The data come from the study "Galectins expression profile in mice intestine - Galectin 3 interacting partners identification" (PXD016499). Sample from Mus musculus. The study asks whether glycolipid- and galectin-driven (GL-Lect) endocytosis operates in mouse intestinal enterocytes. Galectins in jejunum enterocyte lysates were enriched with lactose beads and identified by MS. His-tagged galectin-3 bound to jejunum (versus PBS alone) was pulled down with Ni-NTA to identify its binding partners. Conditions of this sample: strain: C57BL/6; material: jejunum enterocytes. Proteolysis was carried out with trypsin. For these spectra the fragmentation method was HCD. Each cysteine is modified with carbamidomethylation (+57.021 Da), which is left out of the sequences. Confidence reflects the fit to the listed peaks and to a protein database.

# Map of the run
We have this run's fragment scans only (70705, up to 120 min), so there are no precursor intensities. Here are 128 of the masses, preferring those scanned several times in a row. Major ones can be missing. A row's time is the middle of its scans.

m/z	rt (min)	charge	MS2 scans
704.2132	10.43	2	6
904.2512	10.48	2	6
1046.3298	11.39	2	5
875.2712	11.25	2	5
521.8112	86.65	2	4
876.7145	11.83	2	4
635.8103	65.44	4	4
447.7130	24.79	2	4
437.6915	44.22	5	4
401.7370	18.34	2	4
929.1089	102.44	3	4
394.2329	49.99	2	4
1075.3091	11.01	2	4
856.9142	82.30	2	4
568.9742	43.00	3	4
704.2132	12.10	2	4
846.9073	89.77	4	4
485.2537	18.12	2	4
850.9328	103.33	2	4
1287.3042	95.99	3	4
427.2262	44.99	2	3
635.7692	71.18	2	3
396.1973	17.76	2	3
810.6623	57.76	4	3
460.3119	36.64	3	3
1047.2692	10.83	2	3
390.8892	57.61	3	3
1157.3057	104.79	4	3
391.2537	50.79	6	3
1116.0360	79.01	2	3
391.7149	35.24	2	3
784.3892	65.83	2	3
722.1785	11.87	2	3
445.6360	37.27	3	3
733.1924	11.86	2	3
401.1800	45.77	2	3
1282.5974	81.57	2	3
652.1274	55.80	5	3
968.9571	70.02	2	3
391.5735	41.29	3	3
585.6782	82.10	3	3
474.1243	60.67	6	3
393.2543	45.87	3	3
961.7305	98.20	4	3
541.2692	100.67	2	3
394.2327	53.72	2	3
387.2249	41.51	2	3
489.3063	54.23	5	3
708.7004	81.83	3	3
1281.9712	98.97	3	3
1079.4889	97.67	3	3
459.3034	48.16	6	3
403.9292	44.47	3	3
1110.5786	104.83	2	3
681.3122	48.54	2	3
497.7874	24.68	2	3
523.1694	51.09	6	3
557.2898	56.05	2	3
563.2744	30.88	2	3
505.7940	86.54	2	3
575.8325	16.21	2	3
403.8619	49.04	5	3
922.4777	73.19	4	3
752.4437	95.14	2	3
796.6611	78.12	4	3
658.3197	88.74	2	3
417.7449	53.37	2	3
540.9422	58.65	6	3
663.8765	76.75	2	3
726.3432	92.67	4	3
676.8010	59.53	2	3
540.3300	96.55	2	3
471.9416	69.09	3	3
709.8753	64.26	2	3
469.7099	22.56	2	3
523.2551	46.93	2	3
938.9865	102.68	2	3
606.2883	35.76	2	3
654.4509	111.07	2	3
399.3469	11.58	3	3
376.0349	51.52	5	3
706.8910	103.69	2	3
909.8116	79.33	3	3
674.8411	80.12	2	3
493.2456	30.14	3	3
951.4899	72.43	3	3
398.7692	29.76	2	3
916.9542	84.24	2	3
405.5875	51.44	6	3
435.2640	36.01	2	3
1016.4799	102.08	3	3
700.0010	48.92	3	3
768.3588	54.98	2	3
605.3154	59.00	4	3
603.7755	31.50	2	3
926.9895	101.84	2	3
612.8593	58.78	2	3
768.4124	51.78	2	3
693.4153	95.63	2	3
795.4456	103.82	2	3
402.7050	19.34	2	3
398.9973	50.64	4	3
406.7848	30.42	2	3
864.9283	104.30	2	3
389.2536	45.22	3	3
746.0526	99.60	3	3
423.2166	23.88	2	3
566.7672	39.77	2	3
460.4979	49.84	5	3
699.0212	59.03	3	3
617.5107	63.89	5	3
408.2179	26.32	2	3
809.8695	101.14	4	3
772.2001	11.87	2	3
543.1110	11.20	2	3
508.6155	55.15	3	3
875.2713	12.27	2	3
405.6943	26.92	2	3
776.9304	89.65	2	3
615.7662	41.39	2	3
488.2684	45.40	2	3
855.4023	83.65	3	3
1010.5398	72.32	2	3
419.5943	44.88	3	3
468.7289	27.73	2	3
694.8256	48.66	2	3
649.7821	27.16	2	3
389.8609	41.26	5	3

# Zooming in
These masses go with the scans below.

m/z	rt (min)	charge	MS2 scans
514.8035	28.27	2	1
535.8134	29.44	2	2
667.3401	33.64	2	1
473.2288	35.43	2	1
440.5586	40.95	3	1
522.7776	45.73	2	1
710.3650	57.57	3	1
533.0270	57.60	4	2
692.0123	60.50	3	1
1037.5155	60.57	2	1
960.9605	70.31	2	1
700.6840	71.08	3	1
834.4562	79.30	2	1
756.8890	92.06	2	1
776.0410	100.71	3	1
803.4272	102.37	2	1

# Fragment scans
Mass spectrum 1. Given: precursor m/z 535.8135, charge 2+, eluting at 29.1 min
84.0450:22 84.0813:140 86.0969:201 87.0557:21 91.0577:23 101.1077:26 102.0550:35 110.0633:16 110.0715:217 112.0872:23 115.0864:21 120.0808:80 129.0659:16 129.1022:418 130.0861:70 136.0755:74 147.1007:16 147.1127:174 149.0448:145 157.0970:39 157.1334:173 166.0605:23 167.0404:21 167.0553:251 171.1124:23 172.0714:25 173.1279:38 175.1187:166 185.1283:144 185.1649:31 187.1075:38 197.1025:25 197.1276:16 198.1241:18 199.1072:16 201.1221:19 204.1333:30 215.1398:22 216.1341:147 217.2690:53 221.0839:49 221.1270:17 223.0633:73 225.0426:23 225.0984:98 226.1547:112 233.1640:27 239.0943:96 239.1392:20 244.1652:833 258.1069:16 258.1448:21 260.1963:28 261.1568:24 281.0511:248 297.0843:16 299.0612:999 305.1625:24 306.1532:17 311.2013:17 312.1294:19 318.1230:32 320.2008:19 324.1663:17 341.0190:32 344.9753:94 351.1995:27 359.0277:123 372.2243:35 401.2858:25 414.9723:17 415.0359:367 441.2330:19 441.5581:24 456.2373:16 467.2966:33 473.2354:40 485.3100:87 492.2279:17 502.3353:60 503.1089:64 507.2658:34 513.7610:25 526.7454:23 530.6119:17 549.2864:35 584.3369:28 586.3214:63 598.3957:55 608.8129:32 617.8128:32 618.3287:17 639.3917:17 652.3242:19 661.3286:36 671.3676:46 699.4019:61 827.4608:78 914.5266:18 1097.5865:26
Assignments: y1 +K (147.1127), y2 +P (244.1652), y5 +GGD (473.2354), y6 +L (586.3214), y7 +I (699.4019), y9 +SK (914.5266), b2 +GV (157.0970), b4 +SK (372.2243), b5 +I (485.3100), b6 +L (598.3957), b9 +GGD (827.4608), y1-NH3 (130.0861), y2-H2O (226.1547), b5-H2O (467.2966), a2 (129.1022), a3 (216.1341), Imm-K-NH3 (84.0813), Imm-L/I (86.0969), Imm-K (101.1077)
Putative IDs:
* GVSKILGGDPK (secure, 99%)

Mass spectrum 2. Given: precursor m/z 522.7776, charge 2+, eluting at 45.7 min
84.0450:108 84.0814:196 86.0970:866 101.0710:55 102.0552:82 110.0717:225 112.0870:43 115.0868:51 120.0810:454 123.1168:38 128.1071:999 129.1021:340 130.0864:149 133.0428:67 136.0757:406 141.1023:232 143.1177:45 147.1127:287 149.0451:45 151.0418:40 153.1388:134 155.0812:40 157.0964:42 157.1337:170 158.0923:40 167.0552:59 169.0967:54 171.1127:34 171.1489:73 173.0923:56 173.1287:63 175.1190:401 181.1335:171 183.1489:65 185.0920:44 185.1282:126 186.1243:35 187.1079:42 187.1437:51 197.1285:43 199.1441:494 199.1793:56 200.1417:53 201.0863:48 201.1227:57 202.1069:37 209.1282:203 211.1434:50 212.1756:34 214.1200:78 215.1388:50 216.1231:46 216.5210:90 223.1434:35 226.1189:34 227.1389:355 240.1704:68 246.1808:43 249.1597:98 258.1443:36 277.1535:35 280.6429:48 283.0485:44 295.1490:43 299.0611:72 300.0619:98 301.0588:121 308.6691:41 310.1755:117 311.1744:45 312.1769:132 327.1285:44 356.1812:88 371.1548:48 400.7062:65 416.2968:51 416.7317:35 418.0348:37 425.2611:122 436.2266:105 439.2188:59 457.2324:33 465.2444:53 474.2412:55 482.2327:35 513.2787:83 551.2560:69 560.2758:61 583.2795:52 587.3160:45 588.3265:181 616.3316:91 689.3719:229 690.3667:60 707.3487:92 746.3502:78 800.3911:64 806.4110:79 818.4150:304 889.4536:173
Assignments: y1 +R (175.1190), y2 +H (312.1769), y3 +L (425.2611), y4 +Y (588.3265), y5 +T (689.3719), y6 +E (818.4150), y7 +A (889.4536), b2 +(+42.01)-LA (227.1389), b3 +E (356.1812), b4 +T (457.2324), y1-NH3 (158.0923), y2-NH3 (295.1490), y6-H2O²⁺ (400.7062), y7-H2O²⁺ (436.2266), b2-H2O (209.1282), b4-H2O (439.2188), a1 (128.1071), a2 (199.1441), internal AE-CO (173.0923), internal AE (201.0863), internal YL-CO (249.1597), internal YL (277.1535), Imm-E-H2O (84.0450), Imm-L/I (86.0970), Imm-E (102.0552), Imm-H (110.0717), Imm-R-NH3 (112.0870), Imm-Y (136.0757)
Putative IDs:
* (+42.01)-LAETYLHR (probable, 85%)
* another sequence or form (outside chance, 15%)

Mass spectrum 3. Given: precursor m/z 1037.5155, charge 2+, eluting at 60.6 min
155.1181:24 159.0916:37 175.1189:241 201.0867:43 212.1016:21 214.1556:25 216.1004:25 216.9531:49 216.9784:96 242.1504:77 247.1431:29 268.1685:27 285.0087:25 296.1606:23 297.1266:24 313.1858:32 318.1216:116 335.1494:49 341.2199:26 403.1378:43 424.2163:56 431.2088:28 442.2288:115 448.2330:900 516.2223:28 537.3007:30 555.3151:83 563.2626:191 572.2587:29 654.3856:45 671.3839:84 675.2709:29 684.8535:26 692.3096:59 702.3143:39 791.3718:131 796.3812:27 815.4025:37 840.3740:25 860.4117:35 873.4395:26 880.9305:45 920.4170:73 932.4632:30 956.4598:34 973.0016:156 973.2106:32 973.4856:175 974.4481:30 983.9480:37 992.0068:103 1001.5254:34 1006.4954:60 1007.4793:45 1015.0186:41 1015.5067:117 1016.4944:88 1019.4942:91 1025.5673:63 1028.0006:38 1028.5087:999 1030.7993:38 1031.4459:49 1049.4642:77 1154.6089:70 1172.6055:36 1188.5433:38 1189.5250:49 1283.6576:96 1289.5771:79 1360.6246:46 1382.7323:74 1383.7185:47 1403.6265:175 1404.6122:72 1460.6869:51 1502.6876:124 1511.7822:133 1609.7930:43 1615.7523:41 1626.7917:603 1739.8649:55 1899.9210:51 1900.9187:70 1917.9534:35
Assignments: y1 +R (175.1189), y2 +C (335.1494), y3 +L (448.2330), y4 +D (563.2626), y5 +E (692.3096), y6 +V (791.3718), y7 +E (920.4170), y8 +E (1049.4642), y14²⁺ (880.9305), y16²⁺ +AI (973.0016), b2 +EA (201.0867), b4 +IQ (442.2288), b5 +L (555.3151), b6 +V (654.3856), b9 +NTR (1025.5673), b10 +E (1154.6089), b11 +E (1283.6576), b12 +V (1382.7323), b13 +E (1511.7822), b14 +D (1626.7917), b15 +L (1739.8649), b16 +C (1899.9210), y2-NH3 (318.1216), y3-NH3 (431.2088), y5-NH3 (675.2709), y8-H2O (1031.4459), y8-H2O²⁺ (516.2223), y9-NH3 (1188.5433), y10-NH3 (1289.5771), y11-NH3 (1403.6265), y11-NH3²⁺ (702.3143), y12-NH3 (1502.6876), y13-NH3 (1615.7523), b3-H2O (296.1606), b4-H2O (424.2163), b5-H2O (537.3007), b14-NH3 (1609.7930), prec-H2O²⁺ (1028.5087), internal IQ-CO (214.1556), internal IQ (242.1504), internal AIQ (313.1858), internal QLV (341.2199), b16 13C (1900.9187)
Putative IDs:
* EAIQLVNTREEVEDLCR (secure, 99%)

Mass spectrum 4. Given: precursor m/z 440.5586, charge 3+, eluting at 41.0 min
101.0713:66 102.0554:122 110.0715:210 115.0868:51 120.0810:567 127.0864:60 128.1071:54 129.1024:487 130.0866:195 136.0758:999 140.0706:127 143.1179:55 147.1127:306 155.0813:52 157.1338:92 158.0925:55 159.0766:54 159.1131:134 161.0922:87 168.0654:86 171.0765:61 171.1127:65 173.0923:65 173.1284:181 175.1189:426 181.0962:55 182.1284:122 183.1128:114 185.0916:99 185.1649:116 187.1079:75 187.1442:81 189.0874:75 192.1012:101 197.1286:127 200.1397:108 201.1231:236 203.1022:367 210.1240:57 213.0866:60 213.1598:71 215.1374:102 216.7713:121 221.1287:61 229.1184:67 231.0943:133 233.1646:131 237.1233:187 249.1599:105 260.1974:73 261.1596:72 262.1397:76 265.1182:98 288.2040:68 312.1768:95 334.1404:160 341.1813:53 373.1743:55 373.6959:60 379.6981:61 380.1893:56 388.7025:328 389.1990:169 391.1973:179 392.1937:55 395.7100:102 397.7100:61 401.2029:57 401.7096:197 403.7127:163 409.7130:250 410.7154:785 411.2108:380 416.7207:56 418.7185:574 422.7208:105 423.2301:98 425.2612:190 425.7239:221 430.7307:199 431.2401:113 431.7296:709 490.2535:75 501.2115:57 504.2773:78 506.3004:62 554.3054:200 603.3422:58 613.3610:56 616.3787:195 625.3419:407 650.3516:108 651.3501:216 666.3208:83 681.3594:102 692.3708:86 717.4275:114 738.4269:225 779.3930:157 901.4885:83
Assignments: y1 +R (175.1189), y2 +H (312.1768), y3 +I (425.2612), y4 +E (554.3054), y5 +A (625.3419), y6 +L (738.4269), y7 +Y (901.4885), b2 +TE (231.0943), y1-NH3 (158.0925), b2-H2O (213.0866), a2 (203.1022), Imm-E (102.0554), Imm-H (110.0715), Imm-Y (136.0758)
Putative IDs:
* TESTYLAEIHR (secure, 99%)

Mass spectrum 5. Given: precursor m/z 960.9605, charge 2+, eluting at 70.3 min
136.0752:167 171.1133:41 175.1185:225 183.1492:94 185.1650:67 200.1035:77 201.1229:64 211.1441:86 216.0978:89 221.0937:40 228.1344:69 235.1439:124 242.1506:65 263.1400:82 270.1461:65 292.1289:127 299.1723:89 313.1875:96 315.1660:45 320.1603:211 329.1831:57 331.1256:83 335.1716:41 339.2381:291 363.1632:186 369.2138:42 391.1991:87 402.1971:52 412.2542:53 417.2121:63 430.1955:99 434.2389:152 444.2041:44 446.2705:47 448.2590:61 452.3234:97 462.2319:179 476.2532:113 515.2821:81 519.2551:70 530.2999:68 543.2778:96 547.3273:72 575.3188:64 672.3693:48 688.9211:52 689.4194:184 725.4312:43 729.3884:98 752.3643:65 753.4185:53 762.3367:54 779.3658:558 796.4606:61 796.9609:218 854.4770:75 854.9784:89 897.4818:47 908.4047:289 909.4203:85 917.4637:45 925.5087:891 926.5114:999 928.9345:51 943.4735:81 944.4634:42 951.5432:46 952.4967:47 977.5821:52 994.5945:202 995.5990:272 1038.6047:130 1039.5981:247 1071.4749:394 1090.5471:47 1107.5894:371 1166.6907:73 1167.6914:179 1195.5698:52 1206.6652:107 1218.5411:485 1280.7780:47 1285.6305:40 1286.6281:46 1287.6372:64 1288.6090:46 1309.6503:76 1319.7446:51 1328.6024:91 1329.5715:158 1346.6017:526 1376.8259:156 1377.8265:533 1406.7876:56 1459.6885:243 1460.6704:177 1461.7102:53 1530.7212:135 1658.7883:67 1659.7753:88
Assignments: y1 +R (175.1185), y4 +SQE (519.2551), y6 +PY (779.3658), y7 +E (908.4047), y8 +Y (1071.4749), y9 +F (1218.5411), y10 +Q (1346.6017), y11 +I (1459.6885), y12 +A (1530.7212), y14 +GA (1658.7883), b2 +VY (263.1400), b3 +G (320.1603), b4 +A (391.1991), b5 +A (462.2319), b6 +I (575.3188), y6-NH3 (762.3367), y10-H2O (1328.6024), y10-NH3 (1329.5715), a2 (235.1439), a5 (434.2389), a6 (547.3273), internal GAA (200.1035), internal YGA (292.1289), internal AIQ (313.1875), internal YGAA (363.1632), Imm-Y (136.0752)
Putative IDs:
* VYGAAIQFYEPYSQER (secure, 99%)
Probably mixed in: VLDSGAPIKIPVGPETLGR (2+), giving y4 (446.2705), b6 (543.2778), y6 (672.3693), y7 (729.3884), b8 (753.4185), y9 (925.5087), b10 (994.5945), y11 (1166.6907), y13 (1376.8259)

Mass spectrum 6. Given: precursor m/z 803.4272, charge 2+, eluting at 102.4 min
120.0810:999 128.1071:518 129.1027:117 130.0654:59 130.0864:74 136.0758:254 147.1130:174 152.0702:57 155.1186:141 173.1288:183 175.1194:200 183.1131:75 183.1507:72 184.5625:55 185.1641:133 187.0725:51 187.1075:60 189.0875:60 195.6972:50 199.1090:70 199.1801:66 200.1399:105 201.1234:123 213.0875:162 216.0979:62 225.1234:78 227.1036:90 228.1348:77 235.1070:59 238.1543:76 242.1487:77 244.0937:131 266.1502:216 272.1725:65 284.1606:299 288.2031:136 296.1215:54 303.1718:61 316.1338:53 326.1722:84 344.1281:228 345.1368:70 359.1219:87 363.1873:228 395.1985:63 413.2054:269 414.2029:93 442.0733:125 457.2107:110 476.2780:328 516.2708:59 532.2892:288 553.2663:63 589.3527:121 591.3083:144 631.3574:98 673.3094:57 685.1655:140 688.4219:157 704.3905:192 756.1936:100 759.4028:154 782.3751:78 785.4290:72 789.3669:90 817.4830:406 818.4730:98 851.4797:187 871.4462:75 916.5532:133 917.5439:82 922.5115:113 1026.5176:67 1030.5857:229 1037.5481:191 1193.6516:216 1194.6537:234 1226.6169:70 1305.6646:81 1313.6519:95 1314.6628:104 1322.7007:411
Assignments: y1 +R (175.1194), y4 +TLS (476.2780), y5 +D (591.3083), y6 +L (704.3905), y7 +L (817.4830), y8 +V (916.5532), y9 +N (1030.5857), y10 +Y (1193.6516), y11 +E (1322.7007), b2 +(+42.01)-IQ (284.1606), b3 +E (413.2054), b6 +YNV (789.3669), y11-NH3 (1305.6646), b2-H2O (266.1502), b3-H2O (395.1985), a1 (128.1071), Imm-Y (136.0758), y10 13C (1194.6537)
Putative IDs:
* (+42.01)-IQEYNVLLDTLSR (favoured, 80%)
* another sequence or form (outside chance, 20%)

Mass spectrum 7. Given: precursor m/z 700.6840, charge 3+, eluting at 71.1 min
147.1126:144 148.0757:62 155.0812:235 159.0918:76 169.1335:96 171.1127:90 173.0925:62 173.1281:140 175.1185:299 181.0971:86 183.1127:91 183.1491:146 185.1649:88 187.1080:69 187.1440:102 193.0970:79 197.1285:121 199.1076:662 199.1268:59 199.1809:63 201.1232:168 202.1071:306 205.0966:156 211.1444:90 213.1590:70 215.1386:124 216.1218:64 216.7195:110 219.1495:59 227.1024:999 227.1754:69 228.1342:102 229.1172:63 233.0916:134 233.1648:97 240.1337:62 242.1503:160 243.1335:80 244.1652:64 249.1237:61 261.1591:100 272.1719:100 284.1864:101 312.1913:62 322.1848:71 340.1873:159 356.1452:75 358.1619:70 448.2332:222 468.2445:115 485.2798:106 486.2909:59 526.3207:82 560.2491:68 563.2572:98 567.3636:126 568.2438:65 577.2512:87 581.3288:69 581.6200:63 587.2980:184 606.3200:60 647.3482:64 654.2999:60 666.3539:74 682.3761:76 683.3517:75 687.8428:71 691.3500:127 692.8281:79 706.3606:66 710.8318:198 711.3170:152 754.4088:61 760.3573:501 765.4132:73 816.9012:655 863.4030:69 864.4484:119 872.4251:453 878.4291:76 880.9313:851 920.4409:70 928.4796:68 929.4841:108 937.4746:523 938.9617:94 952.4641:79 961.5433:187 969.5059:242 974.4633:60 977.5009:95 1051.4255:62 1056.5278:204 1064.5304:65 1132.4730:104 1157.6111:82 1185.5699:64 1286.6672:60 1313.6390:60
Compared with scan 3, this peptide measures about 26.01 Da heavier. Recurring here: that scan's y1, y3, y4 and y14²⁺. Moved by the same mass: that scan's b2 to 227.1024, b4 to 468.2445, b5 to 581.3288.
Assignments: y1 +R (175.1185), y3 +LC (448.2332), y4 +D (563.2572), y11²⁺ (710.8318), y12²⁺ +V (760.3573), y13²⁺ +L (816.9012), y14²⁺ +Q (880.9313), y15²⁺ +I (937.4746), b2 +(+26.02)-EA (227.1024), b3 +I (340.1873), b4 +Q (468.2445), b5 +L (581.3288), y14-NH3²⁺ (872.4251), a2 (199.1076), a3 (312.1913), internal LV-CO (185.1649), internal EV-CO (201.1232), internal LV (213.1590), internal EV (229.1172), internal IQ (242.1503), internal EEV (358.1619)
Putative IDs:
* (+26.02)-EAIQLVNTREEVEDLCR (probable, 90%)

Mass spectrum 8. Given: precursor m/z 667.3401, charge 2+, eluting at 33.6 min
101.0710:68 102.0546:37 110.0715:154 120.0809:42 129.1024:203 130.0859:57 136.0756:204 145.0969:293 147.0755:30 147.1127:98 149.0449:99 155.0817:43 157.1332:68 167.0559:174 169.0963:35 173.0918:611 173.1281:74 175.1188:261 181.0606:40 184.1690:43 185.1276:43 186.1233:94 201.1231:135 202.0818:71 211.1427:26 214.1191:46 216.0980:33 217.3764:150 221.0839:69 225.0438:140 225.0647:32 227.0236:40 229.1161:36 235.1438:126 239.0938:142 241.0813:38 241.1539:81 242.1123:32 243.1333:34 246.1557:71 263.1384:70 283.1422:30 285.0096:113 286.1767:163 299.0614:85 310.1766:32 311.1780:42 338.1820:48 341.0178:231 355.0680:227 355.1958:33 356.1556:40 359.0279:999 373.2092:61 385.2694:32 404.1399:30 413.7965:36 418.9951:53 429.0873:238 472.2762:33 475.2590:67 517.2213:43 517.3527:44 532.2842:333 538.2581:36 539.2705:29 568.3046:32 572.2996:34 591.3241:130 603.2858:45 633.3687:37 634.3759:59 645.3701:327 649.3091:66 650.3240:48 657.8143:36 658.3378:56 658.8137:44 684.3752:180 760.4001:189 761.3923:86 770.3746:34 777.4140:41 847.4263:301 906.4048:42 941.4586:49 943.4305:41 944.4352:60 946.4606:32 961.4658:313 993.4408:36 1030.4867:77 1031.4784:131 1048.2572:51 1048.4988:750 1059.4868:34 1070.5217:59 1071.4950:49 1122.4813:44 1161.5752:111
Assignments: y1 +R (175.1188), y2 +A (246.1557), y4 +TQ (475.2590), y5 +G (532.2842), y6 +L (645.3701), y7 +D (760.4001), y8 +S (847.4263), y9 +N (961.4658), y10 +S (1048.4988), y11 +I (1161.5752), b2 +TA (173.0918), b3 +I (286.1767), b4 +S (373.2092), y9-NH3 (944.4352), y10-H2O (1030.4867), y10-NH3 (1031.4784), y11-H2O²⁺ (572.2996), b2-H2O (155.0817), b4-H2O (355.1958), b10-NH3 (943.4305), b11-H2O (1070.5217), b11-NH3 (1071.4950), a2 (145.0969), prec-H2O²⁺ (658.3378), prec-NH3²⁺ (658.8137), internal AI-CO (157.1332), internal IS-CO (173.1281), internal AI (185.1276), internal IS (201.1231), internal SN (202.0818), internal DL (229.1161), internal SNSD (404.1399), Imm-Q (101.0710)
Putative IDs:
* TAISNSDLGTQAR (secure, 99%)

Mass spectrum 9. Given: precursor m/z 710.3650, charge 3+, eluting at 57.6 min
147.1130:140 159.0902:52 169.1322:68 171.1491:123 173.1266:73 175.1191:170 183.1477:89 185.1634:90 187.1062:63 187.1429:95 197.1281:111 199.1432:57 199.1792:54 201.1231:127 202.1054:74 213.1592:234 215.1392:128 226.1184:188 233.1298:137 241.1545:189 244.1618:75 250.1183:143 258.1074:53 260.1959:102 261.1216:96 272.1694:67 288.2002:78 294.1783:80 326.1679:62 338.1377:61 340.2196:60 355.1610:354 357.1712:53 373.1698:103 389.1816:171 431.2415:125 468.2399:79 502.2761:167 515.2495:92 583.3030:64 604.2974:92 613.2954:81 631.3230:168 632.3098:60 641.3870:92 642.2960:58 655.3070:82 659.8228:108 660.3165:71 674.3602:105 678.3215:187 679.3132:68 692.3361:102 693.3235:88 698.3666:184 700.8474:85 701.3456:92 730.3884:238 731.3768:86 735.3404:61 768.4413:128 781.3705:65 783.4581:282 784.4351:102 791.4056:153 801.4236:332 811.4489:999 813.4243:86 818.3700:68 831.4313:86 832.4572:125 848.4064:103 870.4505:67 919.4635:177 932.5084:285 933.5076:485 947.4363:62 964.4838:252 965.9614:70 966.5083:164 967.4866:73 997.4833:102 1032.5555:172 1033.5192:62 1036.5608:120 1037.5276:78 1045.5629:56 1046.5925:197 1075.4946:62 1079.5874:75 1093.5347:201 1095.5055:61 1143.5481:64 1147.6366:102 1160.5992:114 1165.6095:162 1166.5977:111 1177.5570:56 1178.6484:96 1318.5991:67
Assignments: y1 +K (147.1130), y2 +F (294.1783), y3 +H (431.2415), y4 +A (502.2761), y5 +E (631.3230), y6 +V (730.3884), y7 +A (801.4236), y8 +Y (964.4838), y9 +E (1093.5347), y11²⁺ +PQ (659.8228), y16²⁺ (965.9614), b2 +VV (199.1432), b6 (698.3666), b7 +L (811.4489), b9 +PQ (1036.5608), b10 +E (1165.6095), b10²⁺ (583.3030), a2 (171.1491), a7 (783.4581), internal PQE (355.1610)
Putative IDs:
* VVDRPMLPQEYAVEAHFK (secure, 99%)

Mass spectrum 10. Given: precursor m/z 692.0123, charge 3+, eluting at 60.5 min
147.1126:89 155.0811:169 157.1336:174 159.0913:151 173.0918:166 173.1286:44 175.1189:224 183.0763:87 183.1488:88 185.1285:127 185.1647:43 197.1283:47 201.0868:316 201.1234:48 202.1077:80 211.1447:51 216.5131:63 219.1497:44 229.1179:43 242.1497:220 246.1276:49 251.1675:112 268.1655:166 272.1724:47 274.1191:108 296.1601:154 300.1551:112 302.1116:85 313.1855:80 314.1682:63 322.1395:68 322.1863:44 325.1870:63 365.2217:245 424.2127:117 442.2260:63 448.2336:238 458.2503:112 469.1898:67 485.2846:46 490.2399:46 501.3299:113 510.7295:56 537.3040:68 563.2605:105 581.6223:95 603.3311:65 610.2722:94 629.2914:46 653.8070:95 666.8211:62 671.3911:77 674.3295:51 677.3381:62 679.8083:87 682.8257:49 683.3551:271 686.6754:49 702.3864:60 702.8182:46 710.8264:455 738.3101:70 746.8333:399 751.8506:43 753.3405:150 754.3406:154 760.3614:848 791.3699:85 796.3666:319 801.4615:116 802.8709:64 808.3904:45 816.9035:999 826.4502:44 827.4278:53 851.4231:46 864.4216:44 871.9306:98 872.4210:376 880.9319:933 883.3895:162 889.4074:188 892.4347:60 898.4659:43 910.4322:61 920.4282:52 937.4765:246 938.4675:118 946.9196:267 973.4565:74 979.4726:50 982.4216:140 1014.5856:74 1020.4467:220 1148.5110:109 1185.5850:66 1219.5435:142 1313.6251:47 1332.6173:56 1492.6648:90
Same neutral mass as scan 3, in a different charge state and at about the same time. Recurring here: scan 3's b2, b4, y1, y3, y4, y6 and y14²⁺.
Assignments: y1 +R (175.1189), y3 +LC (448.2336), y4 +D (563.2605), y6 +VE (791.3699), y10²⁺ (653.8070), y11²⁺ +N (710.8264), y12²⁺ +V (760.3614), y13²⁺ +L (816.9035), y14²⁺ +Q (880.9319), y15²⁺ +I (937.4765), b2 +EA (201.0868), b3 +I (314.1682), b4 +Q (442.2260), y12-NH3²⁺ (751.8506), y13-NH3²⁺ (808.3904), y14-H2O²⁺ (871.9306), y14-NH3²⁺ (872.4210), b2-H2O (183.0763), b3-H2O (296.1601), b5-H2O (537.3040), b12-NH3²⁺ (683.3551), a2 (173.0918), internal AI-CO (157.1336), internal AI (185.1285), internal EV-CO (201.1234), internal EV (229.1179), internal IQ (242.1497), internal LC-CO (246.1276), internal LC (274.1191), internal AIQ (313.1855)
Putative IDs:
* EAIQLVNTREEVEDLCR (secure, 99%)

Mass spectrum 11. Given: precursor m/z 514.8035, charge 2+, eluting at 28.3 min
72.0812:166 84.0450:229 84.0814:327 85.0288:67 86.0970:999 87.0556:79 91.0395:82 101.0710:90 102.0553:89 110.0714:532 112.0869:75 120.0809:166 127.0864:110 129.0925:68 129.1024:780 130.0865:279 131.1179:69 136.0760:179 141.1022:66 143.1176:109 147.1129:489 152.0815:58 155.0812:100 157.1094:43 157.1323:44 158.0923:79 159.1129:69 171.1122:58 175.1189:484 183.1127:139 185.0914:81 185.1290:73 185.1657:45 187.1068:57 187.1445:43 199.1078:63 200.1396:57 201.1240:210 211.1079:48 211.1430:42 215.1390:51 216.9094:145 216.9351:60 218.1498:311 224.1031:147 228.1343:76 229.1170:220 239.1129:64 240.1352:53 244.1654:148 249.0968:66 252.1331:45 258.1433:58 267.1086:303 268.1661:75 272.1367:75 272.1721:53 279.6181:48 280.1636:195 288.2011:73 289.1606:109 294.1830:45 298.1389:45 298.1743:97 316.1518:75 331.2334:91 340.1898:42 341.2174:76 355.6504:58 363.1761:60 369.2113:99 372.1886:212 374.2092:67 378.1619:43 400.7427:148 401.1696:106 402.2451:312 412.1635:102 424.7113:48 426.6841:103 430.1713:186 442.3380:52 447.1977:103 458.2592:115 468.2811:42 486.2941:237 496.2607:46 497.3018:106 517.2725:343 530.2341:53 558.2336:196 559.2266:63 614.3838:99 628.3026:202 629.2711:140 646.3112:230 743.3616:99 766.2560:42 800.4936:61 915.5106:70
Assignments: y1 +K (147.1129), y4 +PLE (486.2941), y5 +K (614.3838), y7 +SV (800.4936), y7²⁺ (400.7427), y8 +D (915.5106), y8²⁺ (458.2592), b2 +LD (229.1170), b3 +S (316.1518), y1-H2O (129.1024), y1-NH3 (130.0865), y2-H2O (258.1433), y4-H2O (468.2811), b2-H2O (211.1079), b3-H2O (298.1389), a2 (201.1240), Imm-V (72.0812), Imm-E-H2O (84.0450), Imm-K-NH3 (84.0814), Imm-L/I (86.0970), Imm-E (102.0553)
Putative IDs:
* LDSVKPLEK (secure, 99%)
Probably mixed in: HEYQANGPEDLNR (3+), giving y1 (175.1189), b2 (267.1086), y2 (289.1606), y3 (402.2451), b3 (430.1713), y4 (517.2725), y5 (646.3112), y6 (743.3616)

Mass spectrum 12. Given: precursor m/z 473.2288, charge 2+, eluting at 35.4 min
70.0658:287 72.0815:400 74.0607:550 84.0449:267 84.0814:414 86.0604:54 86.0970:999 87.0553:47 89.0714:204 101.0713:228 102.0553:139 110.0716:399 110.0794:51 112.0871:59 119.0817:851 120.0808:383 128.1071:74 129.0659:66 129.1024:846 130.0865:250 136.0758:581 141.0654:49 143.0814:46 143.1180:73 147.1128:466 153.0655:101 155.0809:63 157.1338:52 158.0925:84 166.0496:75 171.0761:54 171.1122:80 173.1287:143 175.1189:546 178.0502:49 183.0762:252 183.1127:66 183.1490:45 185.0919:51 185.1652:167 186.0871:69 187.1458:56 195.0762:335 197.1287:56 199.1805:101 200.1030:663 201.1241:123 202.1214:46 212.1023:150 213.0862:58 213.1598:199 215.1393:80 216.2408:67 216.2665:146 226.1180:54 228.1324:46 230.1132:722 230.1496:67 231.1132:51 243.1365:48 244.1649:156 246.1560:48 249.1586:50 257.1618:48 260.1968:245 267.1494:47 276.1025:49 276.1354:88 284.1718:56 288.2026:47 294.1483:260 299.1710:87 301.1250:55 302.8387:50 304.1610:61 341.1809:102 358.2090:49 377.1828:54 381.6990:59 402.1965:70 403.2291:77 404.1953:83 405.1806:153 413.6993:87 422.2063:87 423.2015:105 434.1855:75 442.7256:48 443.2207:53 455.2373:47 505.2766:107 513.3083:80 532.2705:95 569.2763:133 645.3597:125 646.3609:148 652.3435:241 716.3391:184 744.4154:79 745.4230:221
Assignments: y1 +K (147.1128), y2 +M(+15.99) (294.1483), y3 +Q (422.2063), y4 +F (569.2763), y5 +F (716.3391), b2 +TQ (230.1132), b3 +F (377.1828), y1-H2O (129.1024), y1-NH3 (130.0865), y2-CH4SO (230.1496), y2-H2O (276.1354), y3-CH4SO (358.2090), y3-H2O (404.1953), y3-NH3 (405.1806), y4-CH4SO (505.2766), y5-CH4SO (652.3435), b2-H2O (212.1023), b2-NH3 (213.0862), a1 (74.0607), a2 (202.1214), internal QFF (423.2015), Imm-Q-NH3 (84.0449), Imm-K-NH3 (84.0814), Imm-Q (101.0713), Imm-F (120.0808)
Putative IDs:
* TQFFQM(+15.99)K (secure, 99%)

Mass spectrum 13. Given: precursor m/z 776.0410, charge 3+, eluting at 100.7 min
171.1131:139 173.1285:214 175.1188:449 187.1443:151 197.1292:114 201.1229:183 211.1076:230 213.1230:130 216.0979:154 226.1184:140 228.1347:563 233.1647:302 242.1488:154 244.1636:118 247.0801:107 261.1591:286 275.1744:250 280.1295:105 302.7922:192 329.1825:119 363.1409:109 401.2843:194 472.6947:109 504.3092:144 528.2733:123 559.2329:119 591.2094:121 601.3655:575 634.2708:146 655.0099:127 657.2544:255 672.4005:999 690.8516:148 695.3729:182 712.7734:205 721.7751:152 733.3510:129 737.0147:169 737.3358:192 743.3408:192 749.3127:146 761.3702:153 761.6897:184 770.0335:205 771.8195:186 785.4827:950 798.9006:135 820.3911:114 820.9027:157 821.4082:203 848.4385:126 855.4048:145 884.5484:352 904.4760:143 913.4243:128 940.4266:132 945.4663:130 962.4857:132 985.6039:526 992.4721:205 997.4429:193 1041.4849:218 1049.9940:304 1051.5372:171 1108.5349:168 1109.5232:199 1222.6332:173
Assignments: y1 +R (175.1188), y3 +LL (401.2843), y5 +AE (601.3655), y6 +A (672.4005), y7 +L (785.4827), y8 +V (884.5484), y9 +T (985.6039), y16²⁺ (820.9027), y19²⁺ +DEV (992.4721), y20²⁺ +D (1049.9940), b2 +VQ (228.1347), y20-NH3²⁺ (1041.4849), b2-NH3 (211.1076), prec-H2O³⁺ (770.0335), internal VT-CO (173.1285), internal VT (201.1229), y16²⁺ 13C (821.4082)
Putative IDs:
* VQDDEVGDGTTSVTVLAAELLR and a calcium ion in place of two protons (+37.947 Da), position not fixed by the fragments (uncertain, 40%)
* another sequence or form (uncertain, 60%)

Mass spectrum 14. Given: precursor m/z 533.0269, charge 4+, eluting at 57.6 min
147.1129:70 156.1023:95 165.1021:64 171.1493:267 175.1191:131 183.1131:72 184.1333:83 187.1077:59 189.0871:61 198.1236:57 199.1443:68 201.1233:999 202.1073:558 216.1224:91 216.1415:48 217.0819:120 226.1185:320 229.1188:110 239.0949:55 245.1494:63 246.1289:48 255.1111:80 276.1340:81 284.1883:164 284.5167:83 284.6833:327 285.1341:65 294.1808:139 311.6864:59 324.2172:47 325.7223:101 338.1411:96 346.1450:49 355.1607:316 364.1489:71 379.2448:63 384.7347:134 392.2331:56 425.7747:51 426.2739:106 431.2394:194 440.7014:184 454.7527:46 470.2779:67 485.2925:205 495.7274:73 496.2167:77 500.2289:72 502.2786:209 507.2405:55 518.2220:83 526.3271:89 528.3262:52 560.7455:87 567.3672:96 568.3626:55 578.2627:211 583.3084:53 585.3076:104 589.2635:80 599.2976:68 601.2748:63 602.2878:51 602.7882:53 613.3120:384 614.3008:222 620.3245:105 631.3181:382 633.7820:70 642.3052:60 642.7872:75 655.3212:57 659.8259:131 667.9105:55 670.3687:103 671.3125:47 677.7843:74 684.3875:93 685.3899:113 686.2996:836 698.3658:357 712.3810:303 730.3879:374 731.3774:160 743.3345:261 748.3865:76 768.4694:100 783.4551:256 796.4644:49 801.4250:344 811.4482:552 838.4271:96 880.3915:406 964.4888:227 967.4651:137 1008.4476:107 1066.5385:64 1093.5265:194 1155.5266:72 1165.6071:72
The same neutral mass as scan 9, in a different charge state and at about the same time. The peaks in common include scan 9's y3, y4, y5, y6, y7, y8, y9 and y11²⁺.
Assignments: y1 +K (147.1129), y2 +F (294.1808), y3 +H (431.2394), y3²⁺ (216.1224), y4 +A (502.2786), y5 +E (631.3181), y6 +V (730.3879), y7 +A (801.4250), y8 +Y (964.4888), y9 +E (1093.5265), y11²⁺ +PQ (659.8259), b2 +VV (199.1443), b6 (698.3658), b7 +L (811.4482), b8²⁺ +P (454.7527), b10 +QE (1165.6071), b10²⁺ (583.3084), y5-H2O (613.3120), y6-H2O (712.3810), y10-H2O²⁺ (602.2878), y10-NH3²⁺ (602.7882), a2 (171.1493), a6 (670.3687), a7 (783.4551), internal PQE (355.1607), internal EYA (364.1489), internal DRPM (500.2289), internal PQEY (518.2220), internal PQEYA (589.2635)
Putative IDs:
* VVDRPMLPQEYAVEAHFK (secure, 99%)
Probably mixed in: DISEFQHEEFYR (3+), giving y1 (175.1191), b2 (229.1188), y5 (743.3345), y6 (880.3915), y7 (1008.4476), y8 (1155.5266)

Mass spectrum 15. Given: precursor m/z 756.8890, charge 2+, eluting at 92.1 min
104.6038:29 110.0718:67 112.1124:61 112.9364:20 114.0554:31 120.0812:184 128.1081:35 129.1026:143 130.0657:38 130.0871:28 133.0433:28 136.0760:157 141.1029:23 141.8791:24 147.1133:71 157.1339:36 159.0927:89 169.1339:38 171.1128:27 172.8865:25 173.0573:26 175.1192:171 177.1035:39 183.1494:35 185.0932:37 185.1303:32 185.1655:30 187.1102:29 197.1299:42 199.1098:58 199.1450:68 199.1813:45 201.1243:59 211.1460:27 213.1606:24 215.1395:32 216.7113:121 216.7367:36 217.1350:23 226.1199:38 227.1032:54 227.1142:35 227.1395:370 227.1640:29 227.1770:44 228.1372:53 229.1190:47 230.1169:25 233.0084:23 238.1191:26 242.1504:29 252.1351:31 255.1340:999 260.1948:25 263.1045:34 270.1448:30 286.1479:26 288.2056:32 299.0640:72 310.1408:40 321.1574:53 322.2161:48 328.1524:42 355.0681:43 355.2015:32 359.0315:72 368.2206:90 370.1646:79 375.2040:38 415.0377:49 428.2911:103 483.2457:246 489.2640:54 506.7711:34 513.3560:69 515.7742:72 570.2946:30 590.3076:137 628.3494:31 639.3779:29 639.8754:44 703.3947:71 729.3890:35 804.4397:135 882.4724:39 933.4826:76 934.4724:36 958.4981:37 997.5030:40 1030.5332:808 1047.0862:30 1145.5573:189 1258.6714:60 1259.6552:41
Assignments: y1 +R (175.1192), y3 +WQ (489.2640), y4 +T (590.3076), y5 +I (703.3947), y6 +T (804.4397), y7 +E (933.4826), y8 +P (1030.5332), y8²⁺ (515.7742), y9 +D (1145.5573), b2 +(+26.02)-LD (255.1340), b3 +I (368.2206), b4 +D (483.2457), y2-NH3 (286.1479), y8-H2O²⁺ (506.7711), a1 (112.1124), a2 (227.1395), internal TI-H2O (197.1299), internal PE-CO (199.1098), internal DI-CO (201.1243), internal TI (215.1395), internal PE (227.1032), internal DI (229.1190), internal PET-H2O (310.1408), internal PET (328.1524), Imm-W (159.0927)
Putative IDs:
* (+26.02)-LDIDPETITWQR (probable, 85%)
* another sequence or form (outside chance, 15%)

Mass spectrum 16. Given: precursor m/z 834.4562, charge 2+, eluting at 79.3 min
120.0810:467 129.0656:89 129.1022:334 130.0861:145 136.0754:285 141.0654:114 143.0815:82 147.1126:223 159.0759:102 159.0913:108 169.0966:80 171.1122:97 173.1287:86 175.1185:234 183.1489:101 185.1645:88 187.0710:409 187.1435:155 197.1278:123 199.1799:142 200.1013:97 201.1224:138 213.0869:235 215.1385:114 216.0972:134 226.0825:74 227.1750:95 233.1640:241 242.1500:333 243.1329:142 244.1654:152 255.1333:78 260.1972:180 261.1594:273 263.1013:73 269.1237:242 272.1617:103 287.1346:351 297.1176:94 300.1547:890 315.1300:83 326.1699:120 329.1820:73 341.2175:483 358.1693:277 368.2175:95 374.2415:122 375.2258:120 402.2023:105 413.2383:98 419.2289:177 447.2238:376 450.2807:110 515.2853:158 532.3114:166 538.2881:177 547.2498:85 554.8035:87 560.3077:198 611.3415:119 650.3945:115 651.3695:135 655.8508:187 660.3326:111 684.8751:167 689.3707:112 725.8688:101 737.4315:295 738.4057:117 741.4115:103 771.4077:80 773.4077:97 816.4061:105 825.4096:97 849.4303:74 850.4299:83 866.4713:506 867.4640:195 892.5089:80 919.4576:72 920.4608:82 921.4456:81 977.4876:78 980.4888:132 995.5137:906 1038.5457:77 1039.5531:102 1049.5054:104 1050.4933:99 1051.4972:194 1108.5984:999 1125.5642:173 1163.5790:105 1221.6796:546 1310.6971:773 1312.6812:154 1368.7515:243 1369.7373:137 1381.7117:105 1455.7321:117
Assignments: y1 +K (147.1126), y3 +FR (450.2807), y5 +SI (650.3945), y6 +S (737.4315), y7 +E (866.4713), y8 +E (995.5137), y9 +L (1108.5984), y9²⁺ (554.8035), y10 +L (1221.6796), y10²⁺ (611.3415), y11 +F (1368.7515), y11²⁺ (684.8751), b2 +GE (187.0710), b3 +L (300.1547), b4 +F (447.2238), b5 +L (560.3077), y1-H2O (129.1022), y1-NH3 (130.0861), a2 (159.0759), a3 (272.1617), a4 (419.2289), a5 (532.3114), internal LFL (374.2415), Imm-F (120.0810)
Putative IDs:
* GELFLLEESSIFRK (secure, 99%)
Probably mixed in: ASQAPSSFQLLYDLK (2+), giving y2 (260.1972), b3 (287.1346), b4 (358.1693), y3 (375.2258), y4 (538.2881), y5 (651.3695), y7 (892.5089), y11 (1310.6971)

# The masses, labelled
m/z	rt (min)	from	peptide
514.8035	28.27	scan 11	LDSVKPLEK
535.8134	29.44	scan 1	GVSKILGGDPK
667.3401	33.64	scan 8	TAISNSDLGTQAR
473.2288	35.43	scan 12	TQFFQM(+15.99)K
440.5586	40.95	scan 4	TESTYLAEIHR
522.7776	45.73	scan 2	(+42.01)-LAETYLHR
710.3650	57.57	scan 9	VVDRPMLPQEYAVEAHFK
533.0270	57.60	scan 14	VVDRPMLPQEYAVEAHFK
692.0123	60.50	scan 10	EAIQLVNTREEVEDLCR
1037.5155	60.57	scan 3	EAIQLVNTREEVEDLCR
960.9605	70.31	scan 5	VYGAAIQFYEPYSQER
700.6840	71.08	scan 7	(+26.02)-EAIQLVNTREEVEDLCR
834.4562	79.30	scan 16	GELFLLEESSIFRK
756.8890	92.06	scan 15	(+26.02)-LDIDPETITWQR
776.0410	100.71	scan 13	VQDDEVGDGTTSVTVLAAELLR, carrying a calcium ion in place of two protons (+37.947 Da) at an undetermined site (only a guess)
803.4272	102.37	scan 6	(+42.01)-IQEYNVLLDTLSR (uncertain)